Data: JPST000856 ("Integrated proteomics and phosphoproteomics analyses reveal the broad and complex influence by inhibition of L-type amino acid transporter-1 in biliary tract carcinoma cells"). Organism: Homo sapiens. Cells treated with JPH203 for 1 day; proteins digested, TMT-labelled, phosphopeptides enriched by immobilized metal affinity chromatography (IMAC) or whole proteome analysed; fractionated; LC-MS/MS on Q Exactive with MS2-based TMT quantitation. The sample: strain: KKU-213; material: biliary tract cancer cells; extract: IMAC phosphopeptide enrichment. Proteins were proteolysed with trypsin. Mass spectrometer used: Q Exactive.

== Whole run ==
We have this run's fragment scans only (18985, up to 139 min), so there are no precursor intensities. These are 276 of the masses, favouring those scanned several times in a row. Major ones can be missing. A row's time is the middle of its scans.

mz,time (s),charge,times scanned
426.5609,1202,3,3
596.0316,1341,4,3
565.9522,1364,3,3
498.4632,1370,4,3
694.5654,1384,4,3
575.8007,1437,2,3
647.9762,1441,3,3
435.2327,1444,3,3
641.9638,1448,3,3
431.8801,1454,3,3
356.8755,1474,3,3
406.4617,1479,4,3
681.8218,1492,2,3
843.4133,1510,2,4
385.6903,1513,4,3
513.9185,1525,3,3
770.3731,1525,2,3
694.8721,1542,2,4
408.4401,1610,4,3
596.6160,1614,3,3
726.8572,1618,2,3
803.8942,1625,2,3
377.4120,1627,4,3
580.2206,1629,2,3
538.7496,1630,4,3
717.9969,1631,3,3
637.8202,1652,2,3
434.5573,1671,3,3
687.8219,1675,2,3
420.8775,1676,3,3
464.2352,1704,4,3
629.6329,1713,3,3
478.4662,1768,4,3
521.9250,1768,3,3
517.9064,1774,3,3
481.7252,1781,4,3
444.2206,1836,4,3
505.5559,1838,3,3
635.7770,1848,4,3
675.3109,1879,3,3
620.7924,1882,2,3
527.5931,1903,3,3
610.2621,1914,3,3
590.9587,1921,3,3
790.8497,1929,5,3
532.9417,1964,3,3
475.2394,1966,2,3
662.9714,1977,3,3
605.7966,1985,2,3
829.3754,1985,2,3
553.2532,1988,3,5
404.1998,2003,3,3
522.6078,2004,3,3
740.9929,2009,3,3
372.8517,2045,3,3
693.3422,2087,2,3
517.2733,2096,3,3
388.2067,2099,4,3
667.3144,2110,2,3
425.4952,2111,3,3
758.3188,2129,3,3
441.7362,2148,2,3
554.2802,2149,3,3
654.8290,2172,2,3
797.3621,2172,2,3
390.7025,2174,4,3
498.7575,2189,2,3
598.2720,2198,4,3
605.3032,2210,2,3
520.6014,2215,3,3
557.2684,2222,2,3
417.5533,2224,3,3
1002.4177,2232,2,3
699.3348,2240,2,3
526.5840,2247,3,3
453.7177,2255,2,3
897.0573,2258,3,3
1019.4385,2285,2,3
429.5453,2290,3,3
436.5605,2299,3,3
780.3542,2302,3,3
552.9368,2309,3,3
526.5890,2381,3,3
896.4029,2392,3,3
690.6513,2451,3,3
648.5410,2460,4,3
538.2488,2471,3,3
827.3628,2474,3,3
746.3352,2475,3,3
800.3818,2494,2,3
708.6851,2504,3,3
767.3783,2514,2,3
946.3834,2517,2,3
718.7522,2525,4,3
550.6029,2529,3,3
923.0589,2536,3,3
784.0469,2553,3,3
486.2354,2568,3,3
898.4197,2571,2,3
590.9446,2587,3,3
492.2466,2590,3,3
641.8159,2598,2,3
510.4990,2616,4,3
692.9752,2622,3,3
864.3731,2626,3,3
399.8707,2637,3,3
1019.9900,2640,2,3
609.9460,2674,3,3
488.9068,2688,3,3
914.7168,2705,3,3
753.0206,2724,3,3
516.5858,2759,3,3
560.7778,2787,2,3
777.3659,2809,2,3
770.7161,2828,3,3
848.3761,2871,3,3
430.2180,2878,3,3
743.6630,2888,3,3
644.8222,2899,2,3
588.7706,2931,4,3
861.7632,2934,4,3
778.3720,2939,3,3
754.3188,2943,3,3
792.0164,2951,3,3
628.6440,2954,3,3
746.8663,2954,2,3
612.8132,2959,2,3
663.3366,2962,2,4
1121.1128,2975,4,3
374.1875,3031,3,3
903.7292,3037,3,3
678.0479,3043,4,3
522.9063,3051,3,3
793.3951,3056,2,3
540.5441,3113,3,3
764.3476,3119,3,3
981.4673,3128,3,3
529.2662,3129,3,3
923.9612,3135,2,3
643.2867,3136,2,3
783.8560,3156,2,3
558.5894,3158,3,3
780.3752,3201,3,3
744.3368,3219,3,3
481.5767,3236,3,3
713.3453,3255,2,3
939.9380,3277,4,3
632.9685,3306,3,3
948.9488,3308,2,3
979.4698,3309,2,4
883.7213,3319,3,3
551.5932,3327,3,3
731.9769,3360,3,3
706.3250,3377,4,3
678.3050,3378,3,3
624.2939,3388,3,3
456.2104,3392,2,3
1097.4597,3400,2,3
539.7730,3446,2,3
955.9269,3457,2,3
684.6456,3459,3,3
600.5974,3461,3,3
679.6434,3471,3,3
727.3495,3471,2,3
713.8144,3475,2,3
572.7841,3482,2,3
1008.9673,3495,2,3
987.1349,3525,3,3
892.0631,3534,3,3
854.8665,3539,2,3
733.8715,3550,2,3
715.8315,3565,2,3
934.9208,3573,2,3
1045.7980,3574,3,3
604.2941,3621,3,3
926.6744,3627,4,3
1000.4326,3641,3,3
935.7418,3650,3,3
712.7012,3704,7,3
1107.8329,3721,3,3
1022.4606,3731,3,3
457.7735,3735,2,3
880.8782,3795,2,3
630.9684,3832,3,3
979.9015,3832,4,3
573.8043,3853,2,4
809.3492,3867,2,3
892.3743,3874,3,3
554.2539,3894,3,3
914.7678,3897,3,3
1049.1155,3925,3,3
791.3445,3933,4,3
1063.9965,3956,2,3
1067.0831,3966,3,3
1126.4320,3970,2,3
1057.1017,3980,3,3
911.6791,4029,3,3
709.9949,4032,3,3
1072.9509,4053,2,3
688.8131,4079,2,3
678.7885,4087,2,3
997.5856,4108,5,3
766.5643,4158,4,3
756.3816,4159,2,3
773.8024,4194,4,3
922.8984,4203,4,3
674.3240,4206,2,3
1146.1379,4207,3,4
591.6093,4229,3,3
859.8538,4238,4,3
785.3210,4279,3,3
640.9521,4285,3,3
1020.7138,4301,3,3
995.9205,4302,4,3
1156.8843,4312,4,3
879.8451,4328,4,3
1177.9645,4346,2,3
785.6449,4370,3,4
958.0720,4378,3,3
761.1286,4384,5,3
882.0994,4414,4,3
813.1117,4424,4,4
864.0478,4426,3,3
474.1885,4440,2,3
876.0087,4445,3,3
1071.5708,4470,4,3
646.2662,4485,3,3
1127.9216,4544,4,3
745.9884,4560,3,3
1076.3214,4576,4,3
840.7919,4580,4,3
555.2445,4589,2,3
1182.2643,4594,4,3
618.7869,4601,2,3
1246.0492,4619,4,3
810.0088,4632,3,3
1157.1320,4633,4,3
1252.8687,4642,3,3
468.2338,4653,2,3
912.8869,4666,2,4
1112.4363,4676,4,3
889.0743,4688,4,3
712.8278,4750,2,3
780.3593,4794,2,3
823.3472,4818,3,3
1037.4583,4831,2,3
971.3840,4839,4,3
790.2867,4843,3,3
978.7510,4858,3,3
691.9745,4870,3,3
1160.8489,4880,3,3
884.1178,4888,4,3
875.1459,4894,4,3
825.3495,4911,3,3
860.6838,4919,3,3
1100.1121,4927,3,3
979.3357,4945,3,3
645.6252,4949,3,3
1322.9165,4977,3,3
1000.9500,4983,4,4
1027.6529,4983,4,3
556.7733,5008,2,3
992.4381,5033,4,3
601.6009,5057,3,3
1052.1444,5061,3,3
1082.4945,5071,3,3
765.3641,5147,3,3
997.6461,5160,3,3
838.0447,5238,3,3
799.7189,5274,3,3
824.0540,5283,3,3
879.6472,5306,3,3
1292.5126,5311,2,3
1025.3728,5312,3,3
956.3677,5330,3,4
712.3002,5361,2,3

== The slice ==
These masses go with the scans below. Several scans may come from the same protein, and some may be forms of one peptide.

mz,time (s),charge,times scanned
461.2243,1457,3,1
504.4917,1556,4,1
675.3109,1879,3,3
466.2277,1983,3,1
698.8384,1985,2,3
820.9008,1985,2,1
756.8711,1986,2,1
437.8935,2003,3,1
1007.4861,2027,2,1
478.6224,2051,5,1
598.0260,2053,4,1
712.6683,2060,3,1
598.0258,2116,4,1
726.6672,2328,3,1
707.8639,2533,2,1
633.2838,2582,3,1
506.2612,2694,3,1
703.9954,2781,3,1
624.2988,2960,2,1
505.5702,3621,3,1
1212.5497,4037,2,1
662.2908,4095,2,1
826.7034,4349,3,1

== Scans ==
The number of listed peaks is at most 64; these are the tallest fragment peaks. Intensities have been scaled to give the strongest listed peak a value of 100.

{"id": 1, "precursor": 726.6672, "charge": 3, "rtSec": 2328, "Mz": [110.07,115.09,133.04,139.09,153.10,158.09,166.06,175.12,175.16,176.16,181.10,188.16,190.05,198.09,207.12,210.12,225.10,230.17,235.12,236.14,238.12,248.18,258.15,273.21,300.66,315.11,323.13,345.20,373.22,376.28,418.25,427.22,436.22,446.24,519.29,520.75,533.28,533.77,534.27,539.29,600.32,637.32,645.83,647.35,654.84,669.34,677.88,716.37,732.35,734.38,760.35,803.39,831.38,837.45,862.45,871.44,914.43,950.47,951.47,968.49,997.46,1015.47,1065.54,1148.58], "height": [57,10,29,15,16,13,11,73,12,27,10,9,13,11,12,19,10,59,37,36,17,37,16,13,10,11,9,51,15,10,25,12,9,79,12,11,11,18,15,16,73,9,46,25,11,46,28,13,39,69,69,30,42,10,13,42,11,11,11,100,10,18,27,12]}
Fragment annotation:
175.12,y1 +R
519.29,y5
647.35,y6 +Q
734.38,y7 +S
871.44,y8 +H
436.22,y8^2+
968.49,y9 +P
1065.54,y10 +P
533.28,y10^2+
345.20,b1 +(tmt)-D
446.24,b2 +T
600.32,b4 +PG
760.35,b5 +C(cam)
831.38,b6 +A
158.09,y1-NH3
716.37,y7-H2O
427.22,y8-H2O^2+
950.47,y9-H2O
951.47,y9-NH3
1148.58,y11-H3PO4
914.43,b7-H2O
1015.47,b8-H3PO4
418.25,a2
732.35,a5
803.39,a6
207.12,internal-PH-CO
225.10,internal-HS
235.12,internal-PH
315.11,internal-PGC(cam)
110.07,H immonium
133.04,C(cam) immonium
230.17,cleaved tag
Call: (tmt)-DTPGC(cam)ATT(ph)PPHSQASSVR - 95%
Source protein: TATA box-binding protein-associated factor RNA polymerase I subunit C (TAF1C, Q15572)

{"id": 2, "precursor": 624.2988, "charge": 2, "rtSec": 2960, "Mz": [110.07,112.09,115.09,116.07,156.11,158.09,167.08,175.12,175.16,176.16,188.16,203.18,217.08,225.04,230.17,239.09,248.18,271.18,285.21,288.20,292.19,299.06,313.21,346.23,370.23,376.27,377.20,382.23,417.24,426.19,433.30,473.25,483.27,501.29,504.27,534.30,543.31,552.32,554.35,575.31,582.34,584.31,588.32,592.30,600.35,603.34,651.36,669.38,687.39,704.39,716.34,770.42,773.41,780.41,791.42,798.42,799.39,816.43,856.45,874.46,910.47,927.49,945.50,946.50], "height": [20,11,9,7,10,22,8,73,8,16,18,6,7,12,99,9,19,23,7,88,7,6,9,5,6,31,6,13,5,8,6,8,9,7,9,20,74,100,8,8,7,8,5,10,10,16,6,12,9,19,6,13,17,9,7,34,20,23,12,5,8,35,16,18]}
Fragment annotation:
175.12,y1 +R
288.20,y2 +L
417.24,y3 +E
504.27,y4 +S
603.34,y5 +V
704.39,y6 +T
377.20,b1 +(tmt)-M(ox)
158.09,y1-NH3
271.18,y2-NH3
773.41,y7-H3PO4
575.31,prec-H3PO4^2+
592.30,prec-CH4SO^2+
112.09,R-NH3 immonium
230.17,cleaved tag
Call: (tmt)-M(ox)S(ph)TVSELR - 95%
Source protein: Kinesin-like protein KIF2C (KIF2C, Q99661)

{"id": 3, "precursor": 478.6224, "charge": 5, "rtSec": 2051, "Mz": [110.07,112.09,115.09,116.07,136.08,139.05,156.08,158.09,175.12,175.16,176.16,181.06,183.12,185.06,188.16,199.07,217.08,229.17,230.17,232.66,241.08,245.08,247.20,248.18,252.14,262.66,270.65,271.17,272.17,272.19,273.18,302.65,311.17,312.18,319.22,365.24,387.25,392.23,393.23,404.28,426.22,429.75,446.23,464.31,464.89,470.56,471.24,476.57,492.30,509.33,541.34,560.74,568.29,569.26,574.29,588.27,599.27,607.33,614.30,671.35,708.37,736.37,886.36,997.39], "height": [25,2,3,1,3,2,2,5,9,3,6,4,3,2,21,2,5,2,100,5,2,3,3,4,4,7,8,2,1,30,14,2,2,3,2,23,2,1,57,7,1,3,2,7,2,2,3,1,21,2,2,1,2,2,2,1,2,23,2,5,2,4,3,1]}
Fragment annotation:
175.12,y1 +R
393.23,b1 +(tmt)-Y
492.30,b2 +V
607.33,b3 +D
708.37,b4 +T
736.37,b7^2+ +YK(tmt)Y(ph)
158.09,y1-NH3
365.24,a1
464.31,a2
112.09,R-NH3 immonium
136.08,Y immonium
230.17,cleaved tag
Call: (tmt)-YVDTYK(tmt)Y(ph)LEEEY(ph)R - 60% or (tmt)-YVDTY(ph)K(tmt)YLEEEY(ph)R - 25% or (tmt)-YVDTY(ph)K(tmt)Y(ph)LEEEYR - 10%
Source protein: Lysosomal-trafficking regulator (LYST, Q99698)

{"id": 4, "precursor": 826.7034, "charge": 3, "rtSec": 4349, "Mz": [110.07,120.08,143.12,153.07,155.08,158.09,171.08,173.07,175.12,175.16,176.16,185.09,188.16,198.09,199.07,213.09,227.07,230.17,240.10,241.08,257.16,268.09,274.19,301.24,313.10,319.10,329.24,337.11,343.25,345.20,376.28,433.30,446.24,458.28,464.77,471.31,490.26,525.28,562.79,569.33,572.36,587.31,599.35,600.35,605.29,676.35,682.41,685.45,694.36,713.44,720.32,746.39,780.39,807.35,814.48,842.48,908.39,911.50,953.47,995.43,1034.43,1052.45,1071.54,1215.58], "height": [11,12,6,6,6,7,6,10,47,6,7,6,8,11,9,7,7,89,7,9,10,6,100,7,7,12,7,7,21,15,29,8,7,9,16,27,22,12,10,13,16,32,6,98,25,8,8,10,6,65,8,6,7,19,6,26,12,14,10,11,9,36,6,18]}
Fragment annotation:
175.12,y1 +R
274.19,y2 +V
490.26,y4 +TD
605.29,y5 +D
720.32,y6 +D
807.35,y7 +S
908.39,y8 +T
995.43,y9 +S
1052.45,y10 +G
343.25,b1 +(tmt)-L
471.31,b2 +Q
600.35,b3 +E
713.44,b4 +L
842.48,b5 +E
158.09,y1-NH3
257.16,y2-NH3
1034.43,y10-H2O
911.50,b6-H3PO4
1071.54,b7-H3PO4
1215.58,b9-H3PO4
572.36,a3
685.45,a4
814.48,a5
230.17,cleaved tag
Call: (tmt)-LQELES(ph)C(cam)SGLGSTSDDTDVR - 75% or (tmt)-LQELESC(cam)S(ph)GLGSTSDDTDVR - 25%
Source protein: GTPase-activating protein and VPS9 domain-containing protein 1 (GAPVD1, Q14C86)

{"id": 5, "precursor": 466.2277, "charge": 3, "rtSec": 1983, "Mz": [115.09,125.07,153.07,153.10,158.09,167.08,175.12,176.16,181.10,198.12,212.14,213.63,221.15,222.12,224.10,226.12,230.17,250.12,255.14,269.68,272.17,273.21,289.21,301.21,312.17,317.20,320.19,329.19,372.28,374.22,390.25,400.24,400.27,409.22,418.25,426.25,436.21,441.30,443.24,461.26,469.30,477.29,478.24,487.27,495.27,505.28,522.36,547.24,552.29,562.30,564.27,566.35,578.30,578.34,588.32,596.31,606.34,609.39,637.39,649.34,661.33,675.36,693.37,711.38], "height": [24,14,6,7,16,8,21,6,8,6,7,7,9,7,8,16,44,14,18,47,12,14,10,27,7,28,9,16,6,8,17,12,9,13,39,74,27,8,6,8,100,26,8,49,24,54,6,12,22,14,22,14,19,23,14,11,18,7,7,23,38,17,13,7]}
Fragment annotation:
175.12,y1 +R
272.17,y2 +P
329.19,y3 +G
426.25,y4 +P
213.63,y4^2+
317.20,b1 +(tmt)-S
418.25,b2 +T
505.28,b3 +S
158.09,y1-NH3
255.14,y2-NH3
312.17,y3-NH3
409.22,y4-NH3
495.27,y5-H3PO4
596.31,y6-H3PO4
693.37,y7-H3PO4
400.24,b2-H2O
487.27,b3-H2O
588.32,b4-H2O
289.21,a1
390.25,a2
477.29,a3
230.17,cleaved tag
Call: (tmt)-STSTPTS(ph)PGPR - 95%
Source protein: Ataxin-2-like protein (ATXN2L, Q8WWM7)

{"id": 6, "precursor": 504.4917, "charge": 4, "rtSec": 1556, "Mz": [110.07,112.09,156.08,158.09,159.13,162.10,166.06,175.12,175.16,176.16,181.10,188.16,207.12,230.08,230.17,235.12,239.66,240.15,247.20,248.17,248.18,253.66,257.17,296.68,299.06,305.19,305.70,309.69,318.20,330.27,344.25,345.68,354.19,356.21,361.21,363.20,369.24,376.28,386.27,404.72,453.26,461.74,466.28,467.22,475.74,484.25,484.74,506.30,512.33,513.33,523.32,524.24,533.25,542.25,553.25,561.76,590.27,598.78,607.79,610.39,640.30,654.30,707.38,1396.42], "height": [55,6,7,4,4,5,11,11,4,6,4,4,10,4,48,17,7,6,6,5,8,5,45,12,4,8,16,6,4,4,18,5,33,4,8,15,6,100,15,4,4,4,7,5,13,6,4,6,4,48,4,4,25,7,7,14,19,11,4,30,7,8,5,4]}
Fragment annotation:
376.28,y1 +K(tmt)
513.33,y2 +H
257.17,y2^2+
610.39,y3 +P
305.70,y3^2+
386.27,b1 +(tmt)-R
361.21,y4-NH3^2+
506.30,b2-NH3
253.66,b2-NH3^2+
296.68,b3-H3PO4^2+
707.38,b4-H3PO4
354.19,b4-H3PO4^2+
475.74,b6-H3PO4^2+
533.25,b7-H3PO4^2+
561.76,b8-H3PO4^2+
590.27,b9-H3PO4^2+
654.30,b10-H3PO4^2+
207.12,internal-PH-CO
230.08,internal-ND
235.12,internal-PH
110.07,H immonium
112.09,R-NH3 immonium
230.17,cleaved tag
Call: (tmt)-RHS(ph)DENDGGQPHK(tmt) - 99%
Source protein: Nuclear cap-binding protein subunit 1 (NCBP1, Q09161)

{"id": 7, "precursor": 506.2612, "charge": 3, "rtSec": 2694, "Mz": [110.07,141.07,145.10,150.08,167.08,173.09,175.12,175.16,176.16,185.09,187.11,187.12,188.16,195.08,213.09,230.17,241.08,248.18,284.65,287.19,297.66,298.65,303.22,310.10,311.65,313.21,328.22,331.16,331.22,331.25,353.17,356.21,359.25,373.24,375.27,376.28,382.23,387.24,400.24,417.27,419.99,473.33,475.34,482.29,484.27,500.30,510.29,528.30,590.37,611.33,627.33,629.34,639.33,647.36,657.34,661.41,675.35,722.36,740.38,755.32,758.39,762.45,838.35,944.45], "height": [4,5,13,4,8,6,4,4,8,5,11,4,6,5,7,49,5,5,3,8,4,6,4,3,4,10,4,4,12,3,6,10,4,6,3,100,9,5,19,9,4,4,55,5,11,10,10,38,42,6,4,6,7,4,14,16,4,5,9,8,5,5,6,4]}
Fragment annotation:
376.28,y1 +K(tmt)
475.34,y2 +V
590.37,y3 +D
661.41,y4 +A
762.45,y5 +T
510.29,y7^2+ +QE
331.22,b1 +(tmt)-T
755.32,b4 +S(ph)QE
359.25,y1-NH3
400.24,b2-H3PO4
528.30,b3-H3PO4
657.34,b4-H3PO4
758.39,b5-H3PO4
838.35,b5-H2O
944.45,b7-H3PO4
303.22,a1
145.10,internal-TA-CO
173.09,internal-TA
230.17,cleaved tag
Call: (tmt)-TS(ph)QETADVK(tmt) - 98%
Source protein: Nuclear pore complex protein Nup93 (NUP93, Q8N1F7)

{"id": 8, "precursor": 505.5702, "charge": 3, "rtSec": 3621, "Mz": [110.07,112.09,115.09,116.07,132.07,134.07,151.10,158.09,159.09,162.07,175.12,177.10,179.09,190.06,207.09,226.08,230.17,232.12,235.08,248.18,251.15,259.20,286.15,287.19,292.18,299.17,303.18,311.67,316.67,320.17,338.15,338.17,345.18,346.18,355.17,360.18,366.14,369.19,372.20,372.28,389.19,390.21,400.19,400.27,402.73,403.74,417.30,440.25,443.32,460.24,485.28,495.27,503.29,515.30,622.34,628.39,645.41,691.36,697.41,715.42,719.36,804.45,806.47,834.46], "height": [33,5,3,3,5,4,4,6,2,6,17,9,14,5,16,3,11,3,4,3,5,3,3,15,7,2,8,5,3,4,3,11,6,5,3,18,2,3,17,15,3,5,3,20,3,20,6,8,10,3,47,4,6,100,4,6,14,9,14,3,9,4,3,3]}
Fragment annotation:
175.12,y1 +R
303.18,y2 +Q
287.19,b1 +(tmt)-G
400.27,b2 +L
515.30,b3 +D
628.39,b4 +I
158.09,y1-NH3
286.15,y2-NH3
372.20,y3-H3PO4
485.28,y4-H3PO4
622.34,y5-H3PO4
311.67,y5-H3PO4^2+
697.41,b5-H3PO4
834.46,b6-H3PO4
259.20,a1
372.28,a2
251.15,internal-HI
110.07,H immonium
112.09,R-NH3 immonium
230.17,cleaved tag
Call: (tmt)-GLDIS(ph)HIS(ph)QR - 99%
Source protein: Nuclear pore complex protein Nup93 (NUP93, Q8N1F7)

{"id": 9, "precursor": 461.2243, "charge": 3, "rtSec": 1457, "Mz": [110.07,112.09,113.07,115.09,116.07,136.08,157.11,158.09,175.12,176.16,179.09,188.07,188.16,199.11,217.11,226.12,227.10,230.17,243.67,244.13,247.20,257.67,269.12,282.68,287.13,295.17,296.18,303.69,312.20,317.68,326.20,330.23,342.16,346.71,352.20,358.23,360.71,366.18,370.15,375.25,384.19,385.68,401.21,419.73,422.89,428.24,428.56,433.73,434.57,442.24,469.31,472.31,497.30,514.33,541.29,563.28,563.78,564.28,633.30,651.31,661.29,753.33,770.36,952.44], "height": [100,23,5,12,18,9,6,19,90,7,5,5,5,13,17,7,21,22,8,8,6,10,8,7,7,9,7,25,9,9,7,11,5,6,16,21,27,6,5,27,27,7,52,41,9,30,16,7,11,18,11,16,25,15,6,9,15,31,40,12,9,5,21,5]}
Fragment annotation:
175.12,y1 +R
401.21,y3 +PE
564.28,y4 +Y
358.23,b1 +(tmt)-Q
514.33,b2 +R
257.67,b2^2+
326.20,b3^2+ +H
157.11,y1-H2O
158.09,y1-NH3
287.13,y2-NH3
384.19,y3-NH3
633.30,y5-H3PO4
770.36,y6-H3PO4
385.68,y6-H3PO4^2+
497.30,b2-NH3
317.68,b3-NH3^2+
360.71,b4-H3PO4^2+
442.24,b5-H3PO4^2+
330.23,a1
428.56,prec-H3PO4^3+
199.11,internal-PE-CO
227.10,internal-PE
110.07,H immonium
112.09,R-NH3 immonium
136.08,Y immonium
230.17,cleaved tag
Call: (tmt)-QRHS(ph)YPER - 99%
Source protein: GTPase-activating protein and VPS9 domain-containing protein 1 (GAPVD1, Q14C86)

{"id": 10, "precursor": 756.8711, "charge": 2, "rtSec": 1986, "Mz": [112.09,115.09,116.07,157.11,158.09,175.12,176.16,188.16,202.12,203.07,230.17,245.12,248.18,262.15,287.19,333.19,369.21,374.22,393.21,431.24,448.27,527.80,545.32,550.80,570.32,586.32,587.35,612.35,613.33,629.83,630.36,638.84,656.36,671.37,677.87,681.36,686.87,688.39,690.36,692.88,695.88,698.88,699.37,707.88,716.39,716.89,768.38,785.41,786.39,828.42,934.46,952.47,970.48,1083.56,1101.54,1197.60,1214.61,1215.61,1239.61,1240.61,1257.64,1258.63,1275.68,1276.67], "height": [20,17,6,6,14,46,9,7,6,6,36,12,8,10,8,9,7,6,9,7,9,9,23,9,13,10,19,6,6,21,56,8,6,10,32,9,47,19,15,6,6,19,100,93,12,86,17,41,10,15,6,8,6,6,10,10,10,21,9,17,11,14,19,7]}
Fragment annotation:
175.12,y1 +R
262.15,y2 +S
333.19,y3 +A
630.36,y6 +PSL
287.19,b1 +(tmt)-G
374.22,b2 +S
431.24,b3 +G
587.35,b4 +R
716.39,b5 +E
157.11,y1-H2O
158.09,y1-NH3
245.12,y2-NH3
612.35,y6-H2O
613.33,y6-NH3
828.42,y8-H3PO4
570.32,b4-NH3
699.37,b5-NH3
785.41,b6-H3PO4
393.21,b6-H3PO4^2+
688.39,a5
707.88,prec-H3PO4^2+
369.21,internal-PSLA
112.09,R-NH3 immonium
230.17,cleaved tag
Call: (tmt)-GSGRES(ph)PSLASR - 99%
Source protein: Ataxin-2-like protein (ATXN2L, Q8WWM7)

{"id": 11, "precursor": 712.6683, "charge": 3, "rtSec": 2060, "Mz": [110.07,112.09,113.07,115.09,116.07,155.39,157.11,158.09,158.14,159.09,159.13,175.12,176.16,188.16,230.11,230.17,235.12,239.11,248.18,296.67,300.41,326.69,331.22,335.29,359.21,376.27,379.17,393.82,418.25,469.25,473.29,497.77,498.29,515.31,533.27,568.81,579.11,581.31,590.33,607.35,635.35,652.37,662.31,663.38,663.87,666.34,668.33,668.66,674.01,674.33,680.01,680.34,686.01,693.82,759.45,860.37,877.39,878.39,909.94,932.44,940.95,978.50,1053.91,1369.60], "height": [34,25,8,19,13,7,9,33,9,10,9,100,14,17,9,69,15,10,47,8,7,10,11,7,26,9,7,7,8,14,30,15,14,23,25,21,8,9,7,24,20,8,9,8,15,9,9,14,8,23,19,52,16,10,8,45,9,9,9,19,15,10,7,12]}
Fragment annotation:
175.12,y1 +R
533.27,y4 +TQE
662.31,y5 +E
878.39,y7 +SE
359.21,b1 +(tmt)-E
515.31,b2 +R
652.37,b3 +H
326.69,b3^2+
157.11,y1-H2O
158.09,y1-NH3
860.37,y7-H2O
693.82,y11-H3PO4^2+
498.29,b2-NH3
635.35,b3-NH3
331.22,a1
680.01,prec-H3PO4^3+
110.07,H immonium
112.09,R-NH3 immonium
159.09,W immonium
230.17,cleaved tag
Call: (tmt)-ERHPS(ph)WRSEETQER - 65% or (tmt)-ERHPSWRS(ph)EETQER - 30%
Source protein: Eukaryotic translation initiation factor 4B (EIF4B, P23588)

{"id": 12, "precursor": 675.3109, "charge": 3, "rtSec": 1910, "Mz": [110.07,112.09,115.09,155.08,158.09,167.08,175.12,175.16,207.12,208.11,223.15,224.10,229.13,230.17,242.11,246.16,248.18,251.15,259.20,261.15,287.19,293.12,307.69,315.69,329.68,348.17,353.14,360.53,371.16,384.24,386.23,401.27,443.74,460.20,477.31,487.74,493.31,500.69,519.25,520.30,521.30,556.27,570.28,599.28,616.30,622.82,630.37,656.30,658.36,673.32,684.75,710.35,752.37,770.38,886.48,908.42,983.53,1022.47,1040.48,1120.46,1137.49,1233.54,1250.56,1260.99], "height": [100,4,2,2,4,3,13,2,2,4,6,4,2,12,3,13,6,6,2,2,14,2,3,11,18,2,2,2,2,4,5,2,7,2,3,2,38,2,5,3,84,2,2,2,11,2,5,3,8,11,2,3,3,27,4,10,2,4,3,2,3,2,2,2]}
Fragment annotation:
175.12,y1 +R
246.16,y2 +A
519.25,y5 +GSE
616.30,y6 +P
673.32,y7 +G
770.38,y8 +P
287.19,b1 +(tmt)-G
384.24,b2 +P
521.30,b3 +H
261.15,b3^2+
658.36,b4 +H
329.68,b4^2+
386.23,b5^2+ +L
886.48,b6 +D
443.74,b6^2+
158.09,y1-NH3
229.13,y2-NH3
599.28,y6-NH3
656.30,y7-NH3
752.37,y8-H2O
1040.48,y11-H3PO4
259.20,a1
493.31,a3
630.37,a4
155.08,internal-PG
223.15,internal-HL-CO
224.10,internal-PGS-H2O
242.11,internal-PGS
251.15,internal-HL
371.16,internal-PGSE
110.07,H immonium
112.09,R-NH3 immonium
230.17,cleaved tag
Call: (tmt)-GPHHLDNSS(ph)PGPGSEAR - 85% or (tmt)-GPHHLDNS(ph)SPGPGSEAR - 10%
Source protein: Ataxin-2-like protein (ATXN2L, Q8WWM7)

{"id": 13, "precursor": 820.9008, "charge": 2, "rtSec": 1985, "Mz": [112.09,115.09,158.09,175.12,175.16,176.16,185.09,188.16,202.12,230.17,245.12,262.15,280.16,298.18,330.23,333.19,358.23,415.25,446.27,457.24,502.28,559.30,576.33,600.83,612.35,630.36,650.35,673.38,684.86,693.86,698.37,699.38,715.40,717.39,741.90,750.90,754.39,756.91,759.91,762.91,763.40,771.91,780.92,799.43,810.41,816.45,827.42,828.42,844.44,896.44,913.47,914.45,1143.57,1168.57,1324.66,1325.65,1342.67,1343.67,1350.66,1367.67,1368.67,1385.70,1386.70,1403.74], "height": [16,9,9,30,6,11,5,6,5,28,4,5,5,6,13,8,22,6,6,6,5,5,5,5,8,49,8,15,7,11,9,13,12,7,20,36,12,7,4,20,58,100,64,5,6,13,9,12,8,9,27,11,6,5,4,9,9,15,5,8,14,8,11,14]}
Compared with scan 10, this peptide measures about 128.06 Da heavier. Shared peaks include scan 10's y1, y2, y3 and y6. Shifted by that mass: that scan's b1 to 415.25 (b2 here), b2 to 502.28 (b3 here), b3 to 559.30 (b4 here), b4 to 715.40 (b5 here), b5 to 844.44 (b6 here).
Fragment annotation:
175.12,y1 +R
262.15,y2 +S
333.19,y3 +A
446.27,y4 +L
630.36,y6 +PS
358.23,b1 +(tmt)-Q
415.25,b2 +G
502.28,b3 +S
559.30,b4 +G
715.40,b5 +R
844.44,b6 +E
158.09,y1-NH3
245.12,y2-NH3
612.35,y6-H2O
699.38,y7-H3PO4
828.42,y8-H3PO4
698.37,b5-NH3
827.42,b6-NH3
913.47,b7-H3PO4
457.24,b7-H3PO4^2+
684.86,b12-H3PO4^2+
330.23,a1
816.45,a6
771.91,prec-H3PO4^2+
185.09,internal-PS
280.16,internal-PSL-H2O
298.18,internal-PSL
112.09,R-NH3 immonium
230.17,cleaved tag
Call: (tmt)-QGSGRES(ph)PSLASR - 99%
Source protein: Ataxin-2-like protein (ATXN2L, Q8WWM7)

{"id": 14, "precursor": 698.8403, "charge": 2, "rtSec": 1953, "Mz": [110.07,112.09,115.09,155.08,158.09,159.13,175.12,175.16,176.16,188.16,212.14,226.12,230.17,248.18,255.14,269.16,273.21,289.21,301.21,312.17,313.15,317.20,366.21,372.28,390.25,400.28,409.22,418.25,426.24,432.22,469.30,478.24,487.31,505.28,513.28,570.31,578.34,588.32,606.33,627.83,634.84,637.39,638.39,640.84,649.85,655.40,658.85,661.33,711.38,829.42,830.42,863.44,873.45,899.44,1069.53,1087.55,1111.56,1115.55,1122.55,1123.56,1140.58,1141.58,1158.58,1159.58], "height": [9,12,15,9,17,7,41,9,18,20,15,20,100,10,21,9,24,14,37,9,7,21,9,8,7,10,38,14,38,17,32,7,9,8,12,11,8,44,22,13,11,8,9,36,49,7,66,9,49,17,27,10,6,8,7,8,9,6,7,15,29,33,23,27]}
Same neutral mass as scan 5, in a different charge state. A modification may sit on another residue here, which would move the fragments between the two sites. Recurring here: scan 5's b1, b2, b3, y1 and y4.
Fragment annotation:
175.12,y1 +R
426.24,y4 +PGP
513.28,y5 +S
711.38,y7 +PT
317.20,b1 +(tmt)-S
418.25,b2 +T
505.28,b3 +S
158.09,y1-NH3
255.14,y2-NH3
312.17,y3-NH3
409.22,y4-NH3
588.32,b4-H3PO4
873.45,b7-H3PO4
289.21,a1
390.25,a2
649.85,prec-H3PO4^2+
112.09,R-NH3 immonium
230.17,cleaved tag
Call: (tmt)-STST(ph)PTSPGPR - 95%
Source protein: Ataxin-2-like protein (ATXN2L, Q8WWM7)

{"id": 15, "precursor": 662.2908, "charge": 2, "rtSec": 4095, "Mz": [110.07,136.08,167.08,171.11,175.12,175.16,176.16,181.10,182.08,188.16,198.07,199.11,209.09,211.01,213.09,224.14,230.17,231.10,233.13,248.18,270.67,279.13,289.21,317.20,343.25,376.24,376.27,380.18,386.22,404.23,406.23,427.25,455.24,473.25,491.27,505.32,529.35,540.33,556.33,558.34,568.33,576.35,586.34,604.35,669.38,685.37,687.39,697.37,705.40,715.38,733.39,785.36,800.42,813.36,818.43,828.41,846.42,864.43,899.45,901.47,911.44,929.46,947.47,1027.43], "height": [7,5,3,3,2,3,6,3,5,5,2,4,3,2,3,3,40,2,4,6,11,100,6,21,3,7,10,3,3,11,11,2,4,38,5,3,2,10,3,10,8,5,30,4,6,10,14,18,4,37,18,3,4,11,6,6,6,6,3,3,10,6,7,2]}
Fragment annotation:
182.08,y1 +Y
279.13,y2 +P
317.20,b1 +(tmt)-S
404.23,b2 +S
491.27,b3 +S
604.35,b4 +L
733.39,b5 +E
864.43,b6 +M
386.22,b2-H2O
473.25,b3-H2O
586.34,b4-H2O
715.38,b5-H2O
846.42,b6-H2O
947.47,b7-H3PO4
1027.43,b7-H2O
289.21,a1
376.24,a2
576.35,a4
705.40,a5
136.08,Y immonium
230.17,cleaved tag
Call: (tmt)-SSSLEMT(ph)PY - 98%
Source protein: GTPase-activating protein and VPS9 domain-containing protein 1 (GAPVD1, Q14C86)

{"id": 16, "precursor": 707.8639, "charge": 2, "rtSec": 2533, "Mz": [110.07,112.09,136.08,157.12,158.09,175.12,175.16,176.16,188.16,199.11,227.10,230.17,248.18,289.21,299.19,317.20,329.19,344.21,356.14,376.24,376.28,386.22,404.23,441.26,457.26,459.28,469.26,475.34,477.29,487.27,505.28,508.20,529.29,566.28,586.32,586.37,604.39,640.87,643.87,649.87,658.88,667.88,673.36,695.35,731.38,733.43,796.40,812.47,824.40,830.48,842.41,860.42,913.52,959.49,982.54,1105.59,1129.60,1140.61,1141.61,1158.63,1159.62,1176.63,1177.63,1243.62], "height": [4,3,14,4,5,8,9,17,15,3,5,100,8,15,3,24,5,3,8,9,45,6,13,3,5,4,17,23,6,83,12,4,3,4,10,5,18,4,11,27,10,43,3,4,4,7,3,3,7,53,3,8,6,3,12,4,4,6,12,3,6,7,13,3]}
Fragment annotation:
376.28,y1 +K(tmt)
475.34,y2 +V
604.39,y3 +E
733.43,y4 +E
830.48,y5 +P
317.20,b1 +(tmt)-S
404.23,b2 +S
586.37,y3-H2O
812.47,y5-H2O
913.52,y6-H3PO4
457.26,y6-H3PO4^2+
386.22,b2-H2O
487.27,b3-H3PO4
842.41,b6-H3PO4
289.21,a1
376.24,a2
658.88,prec-H3PO4^2+
199.11,internal-PE-CO
227.10,internal-PE
356.14,internal-PEE
230.17,cleaved tag
Call: (tmt)-SST(ph)PEEVK(tmt) - 99%
Source protein: Cofilin-1 (CFL1, P23528)

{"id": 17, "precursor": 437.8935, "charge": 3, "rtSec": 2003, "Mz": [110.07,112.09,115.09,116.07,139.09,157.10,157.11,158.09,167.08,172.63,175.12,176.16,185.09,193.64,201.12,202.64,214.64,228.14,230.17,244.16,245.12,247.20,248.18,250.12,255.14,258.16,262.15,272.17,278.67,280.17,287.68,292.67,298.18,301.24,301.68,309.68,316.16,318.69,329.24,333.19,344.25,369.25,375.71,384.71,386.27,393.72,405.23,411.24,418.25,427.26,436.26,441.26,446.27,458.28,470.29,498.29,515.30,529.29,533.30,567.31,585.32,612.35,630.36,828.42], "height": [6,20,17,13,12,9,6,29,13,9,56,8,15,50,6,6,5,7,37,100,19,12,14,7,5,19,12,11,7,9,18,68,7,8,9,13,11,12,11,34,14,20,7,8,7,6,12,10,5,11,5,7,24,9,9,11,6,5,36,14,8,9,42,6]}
Compared with scan 10, this peptide measures about 201.07 Da lighter. Recurring here: scan 10's y1, y2, y3 and y6. Shifted by that mass: that scan's b4 to 386.27 (b1 here).
Fragment annotation:
175.12,y1 +R
262.15,y2 +S
333.19,y3 +A
446.27,y4 +L
533.30,y5 +S
630.36,y6 +P
386.27,b1 +(tmt)-R
193.64,b1^2+
258.16,b2^2+ +E
157.11,y1-H2O
158.09,y1-NH3
245.12,y2-NH3
316.16,y3-NH3
515.30,y5-H2O
612.35,y6-H2O
828.42,y8-H3PO4
498.29,b2-NH3
292.67,b3-H3PO4^2+
384.71,b5-H3PO4^2+
441.26,b6-H3PO4^2+
405.23,prec-H3PO4^3+
157.10,internal-PS-CO
167.08,internal-PS-H2O
185.09,internal-PS
201.12,internal-SL
280.17,internal-PSL-H2O
298.18,internal-PSL
112.09,R-NH3 immonium
230.17,cleaved tag
Call: (tmt)-RES(ph)PSLASR - 99%
Source protein: Ataxin-2-like protein (ATXN2L, Q8WWM7)

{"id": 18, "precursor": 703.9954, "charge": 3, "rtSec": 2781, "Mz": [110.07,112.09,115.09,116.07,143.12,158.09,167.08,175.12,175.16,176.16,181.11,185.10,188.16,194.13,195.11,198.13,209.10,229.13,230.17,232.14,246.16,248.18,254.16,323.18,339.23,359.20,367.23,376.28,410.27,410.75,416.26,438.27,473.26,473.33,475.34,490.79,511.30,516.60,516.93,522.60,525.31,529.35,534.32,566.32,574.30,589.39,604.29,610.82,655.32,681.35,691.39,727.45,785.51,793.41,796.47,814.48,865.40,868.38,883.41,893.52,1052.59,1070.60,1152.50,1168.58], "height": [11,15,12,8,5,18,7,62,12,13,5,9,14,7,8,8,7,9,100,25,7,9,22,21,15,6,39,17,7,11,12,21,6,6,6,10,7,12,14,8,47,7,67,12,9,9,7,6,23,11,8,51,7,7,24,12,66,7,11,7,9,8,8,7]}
Fragment annotation:
175.12,y1 +R
246.16,y2 +A
416.26,y4 +GI
529.35,y5 +L
727.45,y7 +PT
574.30,y10^2+ +PRS(ph)
367.23,b1 +(tmt)-H
438.27,b2 +A
566.32,b3 +Q
681.35,b4 +D
158.09,y1-NH3
229.13,y2-NH3
796.47,y8-H3PO4
525.31,y10-H3PO4^2+
865.40,b6-H3PO4
339.23,a1
410.27,a2
254.16,internal-PR
110.07,H immonium
112.09,R-NH3 immonium
230.17,cleaved tag
Call: (tmt)-HAQDS(ph)DPRS(ph)PTLGIAR - 99%
Source protein: Cell division cycle-associated protein 3 (CDCA3, Q99618)

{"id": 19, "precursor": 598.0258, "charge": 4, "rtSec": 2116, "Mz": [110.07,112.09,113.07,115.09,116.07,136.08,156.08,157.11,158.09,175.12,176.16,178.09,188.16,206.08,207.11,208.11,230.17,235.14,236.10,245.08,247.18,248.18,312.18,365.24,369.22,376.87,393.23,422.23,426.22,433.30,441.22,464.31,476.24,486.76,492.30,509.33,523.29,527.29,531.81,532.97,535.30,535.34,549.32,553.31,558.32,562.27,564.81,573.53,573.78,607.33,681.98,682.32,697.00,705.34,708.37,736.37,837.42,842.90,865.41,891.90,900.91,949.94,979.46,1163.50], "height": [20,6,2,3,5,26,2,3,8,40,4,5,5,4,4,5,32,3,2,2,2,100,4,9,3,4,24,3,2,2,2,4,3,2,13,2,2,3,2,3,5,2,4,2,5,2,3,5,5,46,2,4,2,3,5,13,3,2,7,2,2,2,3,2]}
Fragment annotation:
175.12,y1 +R
393.23,b1 +(tmt)-Y
492.30,b2 +V
607.33,b3 +D
708.37,b4 +T
736.37,b7^2+ +YK(tmt)Y(ph)
157.11,y1-H2O
158.09,y1-NH3
365.24,a1
464.31,a2
573.53,prec-H3PO4^4+
112.09,R-NH3 immonium
136.08,Y immonium
230.17,cleaved tag
573.78,prec-H3PO4^4+ iso1
Call: (tmt)-YVDTYK(tmt)Y(ph)LEEEY(ph)R - 60% or (tmt)-YVDTY(ph)K(tmt)YLEEEY(ph)R - 20% or (tmt)-YVDTY(ph)K(tmt)Y(ph)LEEEYR - 20%
Source protein: Lysosomal-trafficking regulator (LYST, Q99698)

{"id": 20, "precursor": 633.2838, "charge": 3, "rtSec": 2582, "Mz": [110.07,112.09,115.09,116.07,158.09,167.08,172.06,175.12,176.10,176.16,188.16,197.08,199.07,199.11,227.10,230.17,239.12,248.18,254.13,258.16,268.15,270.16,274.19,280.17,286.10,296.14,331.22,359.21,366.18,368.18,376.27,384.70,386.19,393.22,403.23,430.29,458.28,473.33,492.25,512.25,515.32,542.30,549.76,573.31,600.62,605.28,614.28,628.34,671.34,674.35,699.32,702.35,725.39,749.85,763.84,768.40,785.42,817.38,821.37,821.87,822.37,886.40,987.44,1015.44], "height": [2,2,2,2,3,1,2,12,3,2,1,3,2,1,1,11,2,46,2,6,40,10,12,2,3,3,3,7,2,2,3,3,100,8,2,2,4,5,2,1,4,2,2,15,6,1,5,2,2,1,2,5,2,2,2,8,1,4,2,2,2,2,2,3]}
Fragment annotation:
175.12,y1 +R
274.19,y2 +V
403.23,y3 +E
280.17,y4^2+ +R
785.42,y6 +PE
393.22,y6^2+
359.21,b1 +(tmt)-E
458.28,b2 +V
573.31,b3 +D
702.35,b4 +E
817.38,b5 +D
158.09,y1-NH3
542.30,y4-NH3
671.34,y5-NH3
768.40,y6-NH3
384.70,y6-NH3^2+
492.25,y8-H3PO4^2+
549.76,y9-H3PO4^2+
614.28,y10-H3PO4^2+
886.40,b6-H3PO4
1015.44,b7-H3PO4
699.32,b10-H3PO4^2+
763.84,b11-H3PO4^2+
331.22,a1
430.29,a2
674.35,a4
600.62,prec-H3PO4^3+
512.25,internal-EPER
112.09,R-NH3 immonium
230.17,cleaved tag
Call: (tmt)-EVDEDS(ph)EPEREVR - 99%
Source protein: Ubiquitin carboxyl-terminal hydrolase 39 (USP39, Q53GS9)

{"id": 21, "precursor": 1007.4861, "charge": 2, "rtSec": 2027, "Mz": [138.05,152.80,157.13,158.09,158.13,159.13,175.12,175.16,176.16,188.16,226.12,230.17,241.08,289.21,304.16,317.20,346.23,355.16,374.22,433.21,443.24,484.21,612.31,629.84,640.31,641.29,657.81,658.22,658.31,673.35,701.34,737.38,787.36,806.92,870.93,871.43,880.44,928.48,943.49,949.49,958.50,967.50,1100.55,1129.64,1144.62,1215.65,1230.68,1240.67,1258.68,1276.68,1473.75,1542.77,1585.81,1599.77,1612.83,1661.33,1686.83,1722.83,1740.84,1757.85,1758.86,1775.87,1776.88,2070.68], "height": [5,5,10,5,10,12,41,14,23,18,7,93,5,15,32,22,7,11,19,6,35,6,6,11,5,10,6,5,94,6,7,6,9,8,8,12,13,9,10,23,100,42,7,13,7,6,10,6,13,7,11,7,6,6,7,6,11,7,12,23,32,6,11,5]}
Fragment annotation:
175.12,y1 +R
304.16,y2 +E
433.21,y3 +E
658.31,y5 +PQ
787.36,y6 +E
1144.62,y7 +K(tmt)
1215.65,y8 +A
1473.75,y12
737.38,y12^2+
317.20,b1 +(tmt)-S
374.22,b2 +G
158.09,y1-NH3
640.31,y5-H2O
641.29,y5-NH3
1542.77,y13-H3PO4
443.24,b3-H3PO4
701.34,b7-H3PO4
1129.64,b9-H3PO4
1258.68,b10-H3PO4
629.84,b10-H3PO4^2+
1612.83,b13-H3PO4
806.92,b13-H3PO4^2+
289.21,a1
346.23,a2
958.50,prec-H3PO4^2+
226.12,internal-PQ
355.16,internal-EPQ
484.21,internal-EPQE
230.17,cleaved tag
Call: (tmt)-SGS(ph)GGGSAK(tmt)EPQEER - 99%
Source protein: Serine/threonine-protein kinase WNK1 (WNK1, Q9H4A3)

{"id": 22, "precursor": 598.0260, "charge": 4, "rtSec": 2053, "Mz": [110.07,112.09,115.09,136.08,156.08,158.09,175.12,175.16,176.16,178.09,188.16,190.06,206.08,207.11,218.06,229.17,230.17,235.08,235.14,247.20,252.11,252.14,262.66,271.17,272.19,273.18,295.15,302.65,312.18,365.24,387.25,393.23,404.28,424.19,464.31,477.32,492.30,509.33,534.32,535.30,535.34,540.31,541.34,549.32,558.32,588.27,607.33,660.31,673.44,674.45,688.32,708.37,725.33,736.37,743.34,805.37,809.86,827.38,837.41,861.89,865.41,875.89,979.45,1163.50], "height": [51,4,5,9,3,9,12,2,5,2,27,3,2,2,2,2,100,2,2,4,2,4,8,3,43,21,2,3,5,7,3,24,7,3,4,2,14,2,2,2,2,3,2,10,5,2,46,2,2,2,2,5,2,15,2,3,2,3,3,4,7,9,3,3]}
Fragment annotation:
175.12,y1 +R
393.23,b1 +(tmt)-Y
492.30,b2 +V
607.33,b3 +D
708.37,b4 +T
736.37,b7^2+ +YK(tmt)Y(ph)
158.09,y1-NH3
365.24,a1
464.31,a2
112.09,R-NH3 immonium
136.08,Y immonium
230.17,cleaved tag
Call: (tmt)-YVDTYK(tmt)Y(ph)LEEEY(ph)R - 65% or (tmt)-YVDTY(ph)K(tmt)YLEEEY(ph)R - 25% or (tmt)-YVDTY(ph)K(tmt)Y(ph)LEEEYR - 5%
Source protein: Lysosomal-trafficking regulator (LYST, Q99698)

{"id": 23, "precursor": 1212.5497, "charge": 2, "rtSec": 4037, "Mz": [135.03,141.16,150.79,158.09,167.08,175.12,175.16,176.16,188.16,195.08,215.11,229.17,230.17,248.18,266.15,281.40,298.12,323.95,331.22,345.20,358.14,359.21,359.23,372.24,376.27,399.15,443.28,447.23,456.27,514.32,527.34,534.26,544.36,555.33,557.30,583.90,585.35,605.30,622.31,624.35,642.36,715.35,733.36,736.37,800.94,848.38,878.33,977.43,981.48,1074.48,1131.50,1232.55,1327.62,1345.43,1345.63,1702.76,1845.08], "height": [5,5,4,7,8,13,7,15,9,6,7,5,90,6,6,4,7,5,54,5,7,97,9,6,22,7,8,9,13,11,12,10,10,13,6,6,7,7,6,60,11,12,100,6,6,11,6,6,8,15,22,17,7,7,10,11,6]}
Fragment annotation:
175.12,y1 +R
447.23,y5
534.26,y6 +S
605.30,y7 +A
733.36,y9 +GA
848.38,y10 +D
977.43,y11 +E
1074.48,y12 +P
1131.50,y13 +G
1232.55,y14 +T
1345.63,y15 +L
1702.76,y18 +PME
359.21,b1 +(tmt)-E
456.27,b2 +P
555.33,b3 +V
158.09,y1-NH3
215.11,y2-NH3
715.35,y9-H2O
1327.62,y15-H2O
624.35,b4-H3PO4
981.48,b7-H3PO4
331.22,a1
527.34,a3
358.14,internal-PME
399.15,internal-GPED
230.17,cleaved tag
Call: (tmt)-EPVS(ph)PMELTGPEDGAASSGAGR - 99%
Source protein: Lysine-specific demethylase 4B (KDM4B, O94953)

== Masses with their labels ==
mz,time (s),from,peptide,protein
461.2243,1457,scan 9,(tmt)-QRHS(ph)YPER,GAPVD1
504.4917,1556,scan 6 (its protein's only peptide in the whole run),(tmt)-RHS(ph)DENDGGQPHK(tmt),NCBP1 (rests on one peptide)
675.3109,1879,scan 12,(tmt)-GPHHLDNSS(ph)PGPGSEAR (site uncertain),ATXN2L
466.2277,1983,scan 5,(tmt)-STSTPTS(ph)PGPR,ATXN2L
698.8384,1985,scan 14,(tmt)-STST(ph)PTSPGPR,ATXN2L
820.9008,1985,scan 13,(tmt)-QGSGRES(ph)PSLASR,ATXN2L
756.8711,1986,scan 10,(tmt)-GSGRES(ph)PSLASR,ATXN2L
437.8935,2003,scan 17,(tmt)-RES(ph)PSLASR,ATXN2L
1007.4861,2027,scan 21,(tmt)-SGS(ph)GGGSAK(tmt)EPQEER,WNK1
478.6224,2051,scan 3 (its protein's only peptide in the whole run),(tmt)-YVDTYK(tmt)Y(ph)LEEEY(ph)R (site uncertain),LYST (rests on one peptide)
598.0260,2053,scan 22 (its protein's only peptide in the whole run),(tmt)-YVDTYK(tmt)Y(ph)LEEEY(ph)R (site uncertain),LYST (rests on one peptide)
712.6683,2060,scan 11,(tmt)-ERHPS(ph)WRSEETQER (site uncertain),EIF4B
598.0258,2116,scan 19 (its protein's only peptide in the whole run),(tmt)-YVDTYK(tmt)Y(ph)LEEEY(ph)R (site uncertain),LYST (rests on one peptide)
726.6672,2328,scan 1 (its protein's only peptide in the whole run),(tmt)-DTPGC(cam)ATT(ph)PPHSQASSVR,TAF1C (rests on one peptide)
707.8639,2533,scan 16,(tmt)-SST(ph)PEEVK(tmt),CFL1
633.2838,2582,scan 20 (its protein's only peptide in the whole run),(tmt)-EVDEDS(ph)EPEREVR,USP39 (rests on one peptide)
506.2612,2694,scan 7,(tmt)-TS(ph)QETADVK(tmt),NUP93
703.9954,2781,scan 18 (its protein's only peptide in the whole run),(tmt)-HAQDS(ph)DPRS(ph)PTLGIAR,CDCA3 (rests on one peptide)
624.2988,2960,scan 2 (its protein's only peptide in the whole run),(tmt)-M(ox)S(ph)TVSELR,KIF2C (rests on one peptide)
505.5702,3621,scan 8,(tmt)-GLDIS(ph)HIS(ph)QR,NUP93
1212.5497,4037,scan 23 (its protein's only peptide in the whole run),(tmt)-EPVS(ph)PMELTGPEDGAASSGAGR,KDM4B (rests on one peptide)
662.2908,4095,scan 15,(tmt)-SSSLEMT(ph)PY,GAPVD1
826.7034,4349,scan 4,(tmt)-LQELES(ph)C(cam)SGLGSTSDDTDVR (site uncertain),GAPVD1

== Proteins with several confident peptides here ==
- Scans 4, 9 and 15: 3 peptides of GTPase-activating protein and VPS9 domain-containing protein 1 (GAPVD1, Q14C86). These scans cover residues 452-460, 735-754 and 889-896 of its 1478 residues.
- Scans 5, 10, 12, 13, 14 and 17: 5 peptides of Ataxin-2-like protein (ATXN2L, Q8WWM7). These scans cover residues 333-345, 383-399 and 678-688 of its 1075 residues.
- Scans 7 and 8: 2 peptides of Nuclear pore complex protein Nup93 (NUP93, Q8N1F7). These scans cover residues 51-59 and 68-77 of its 819 residues.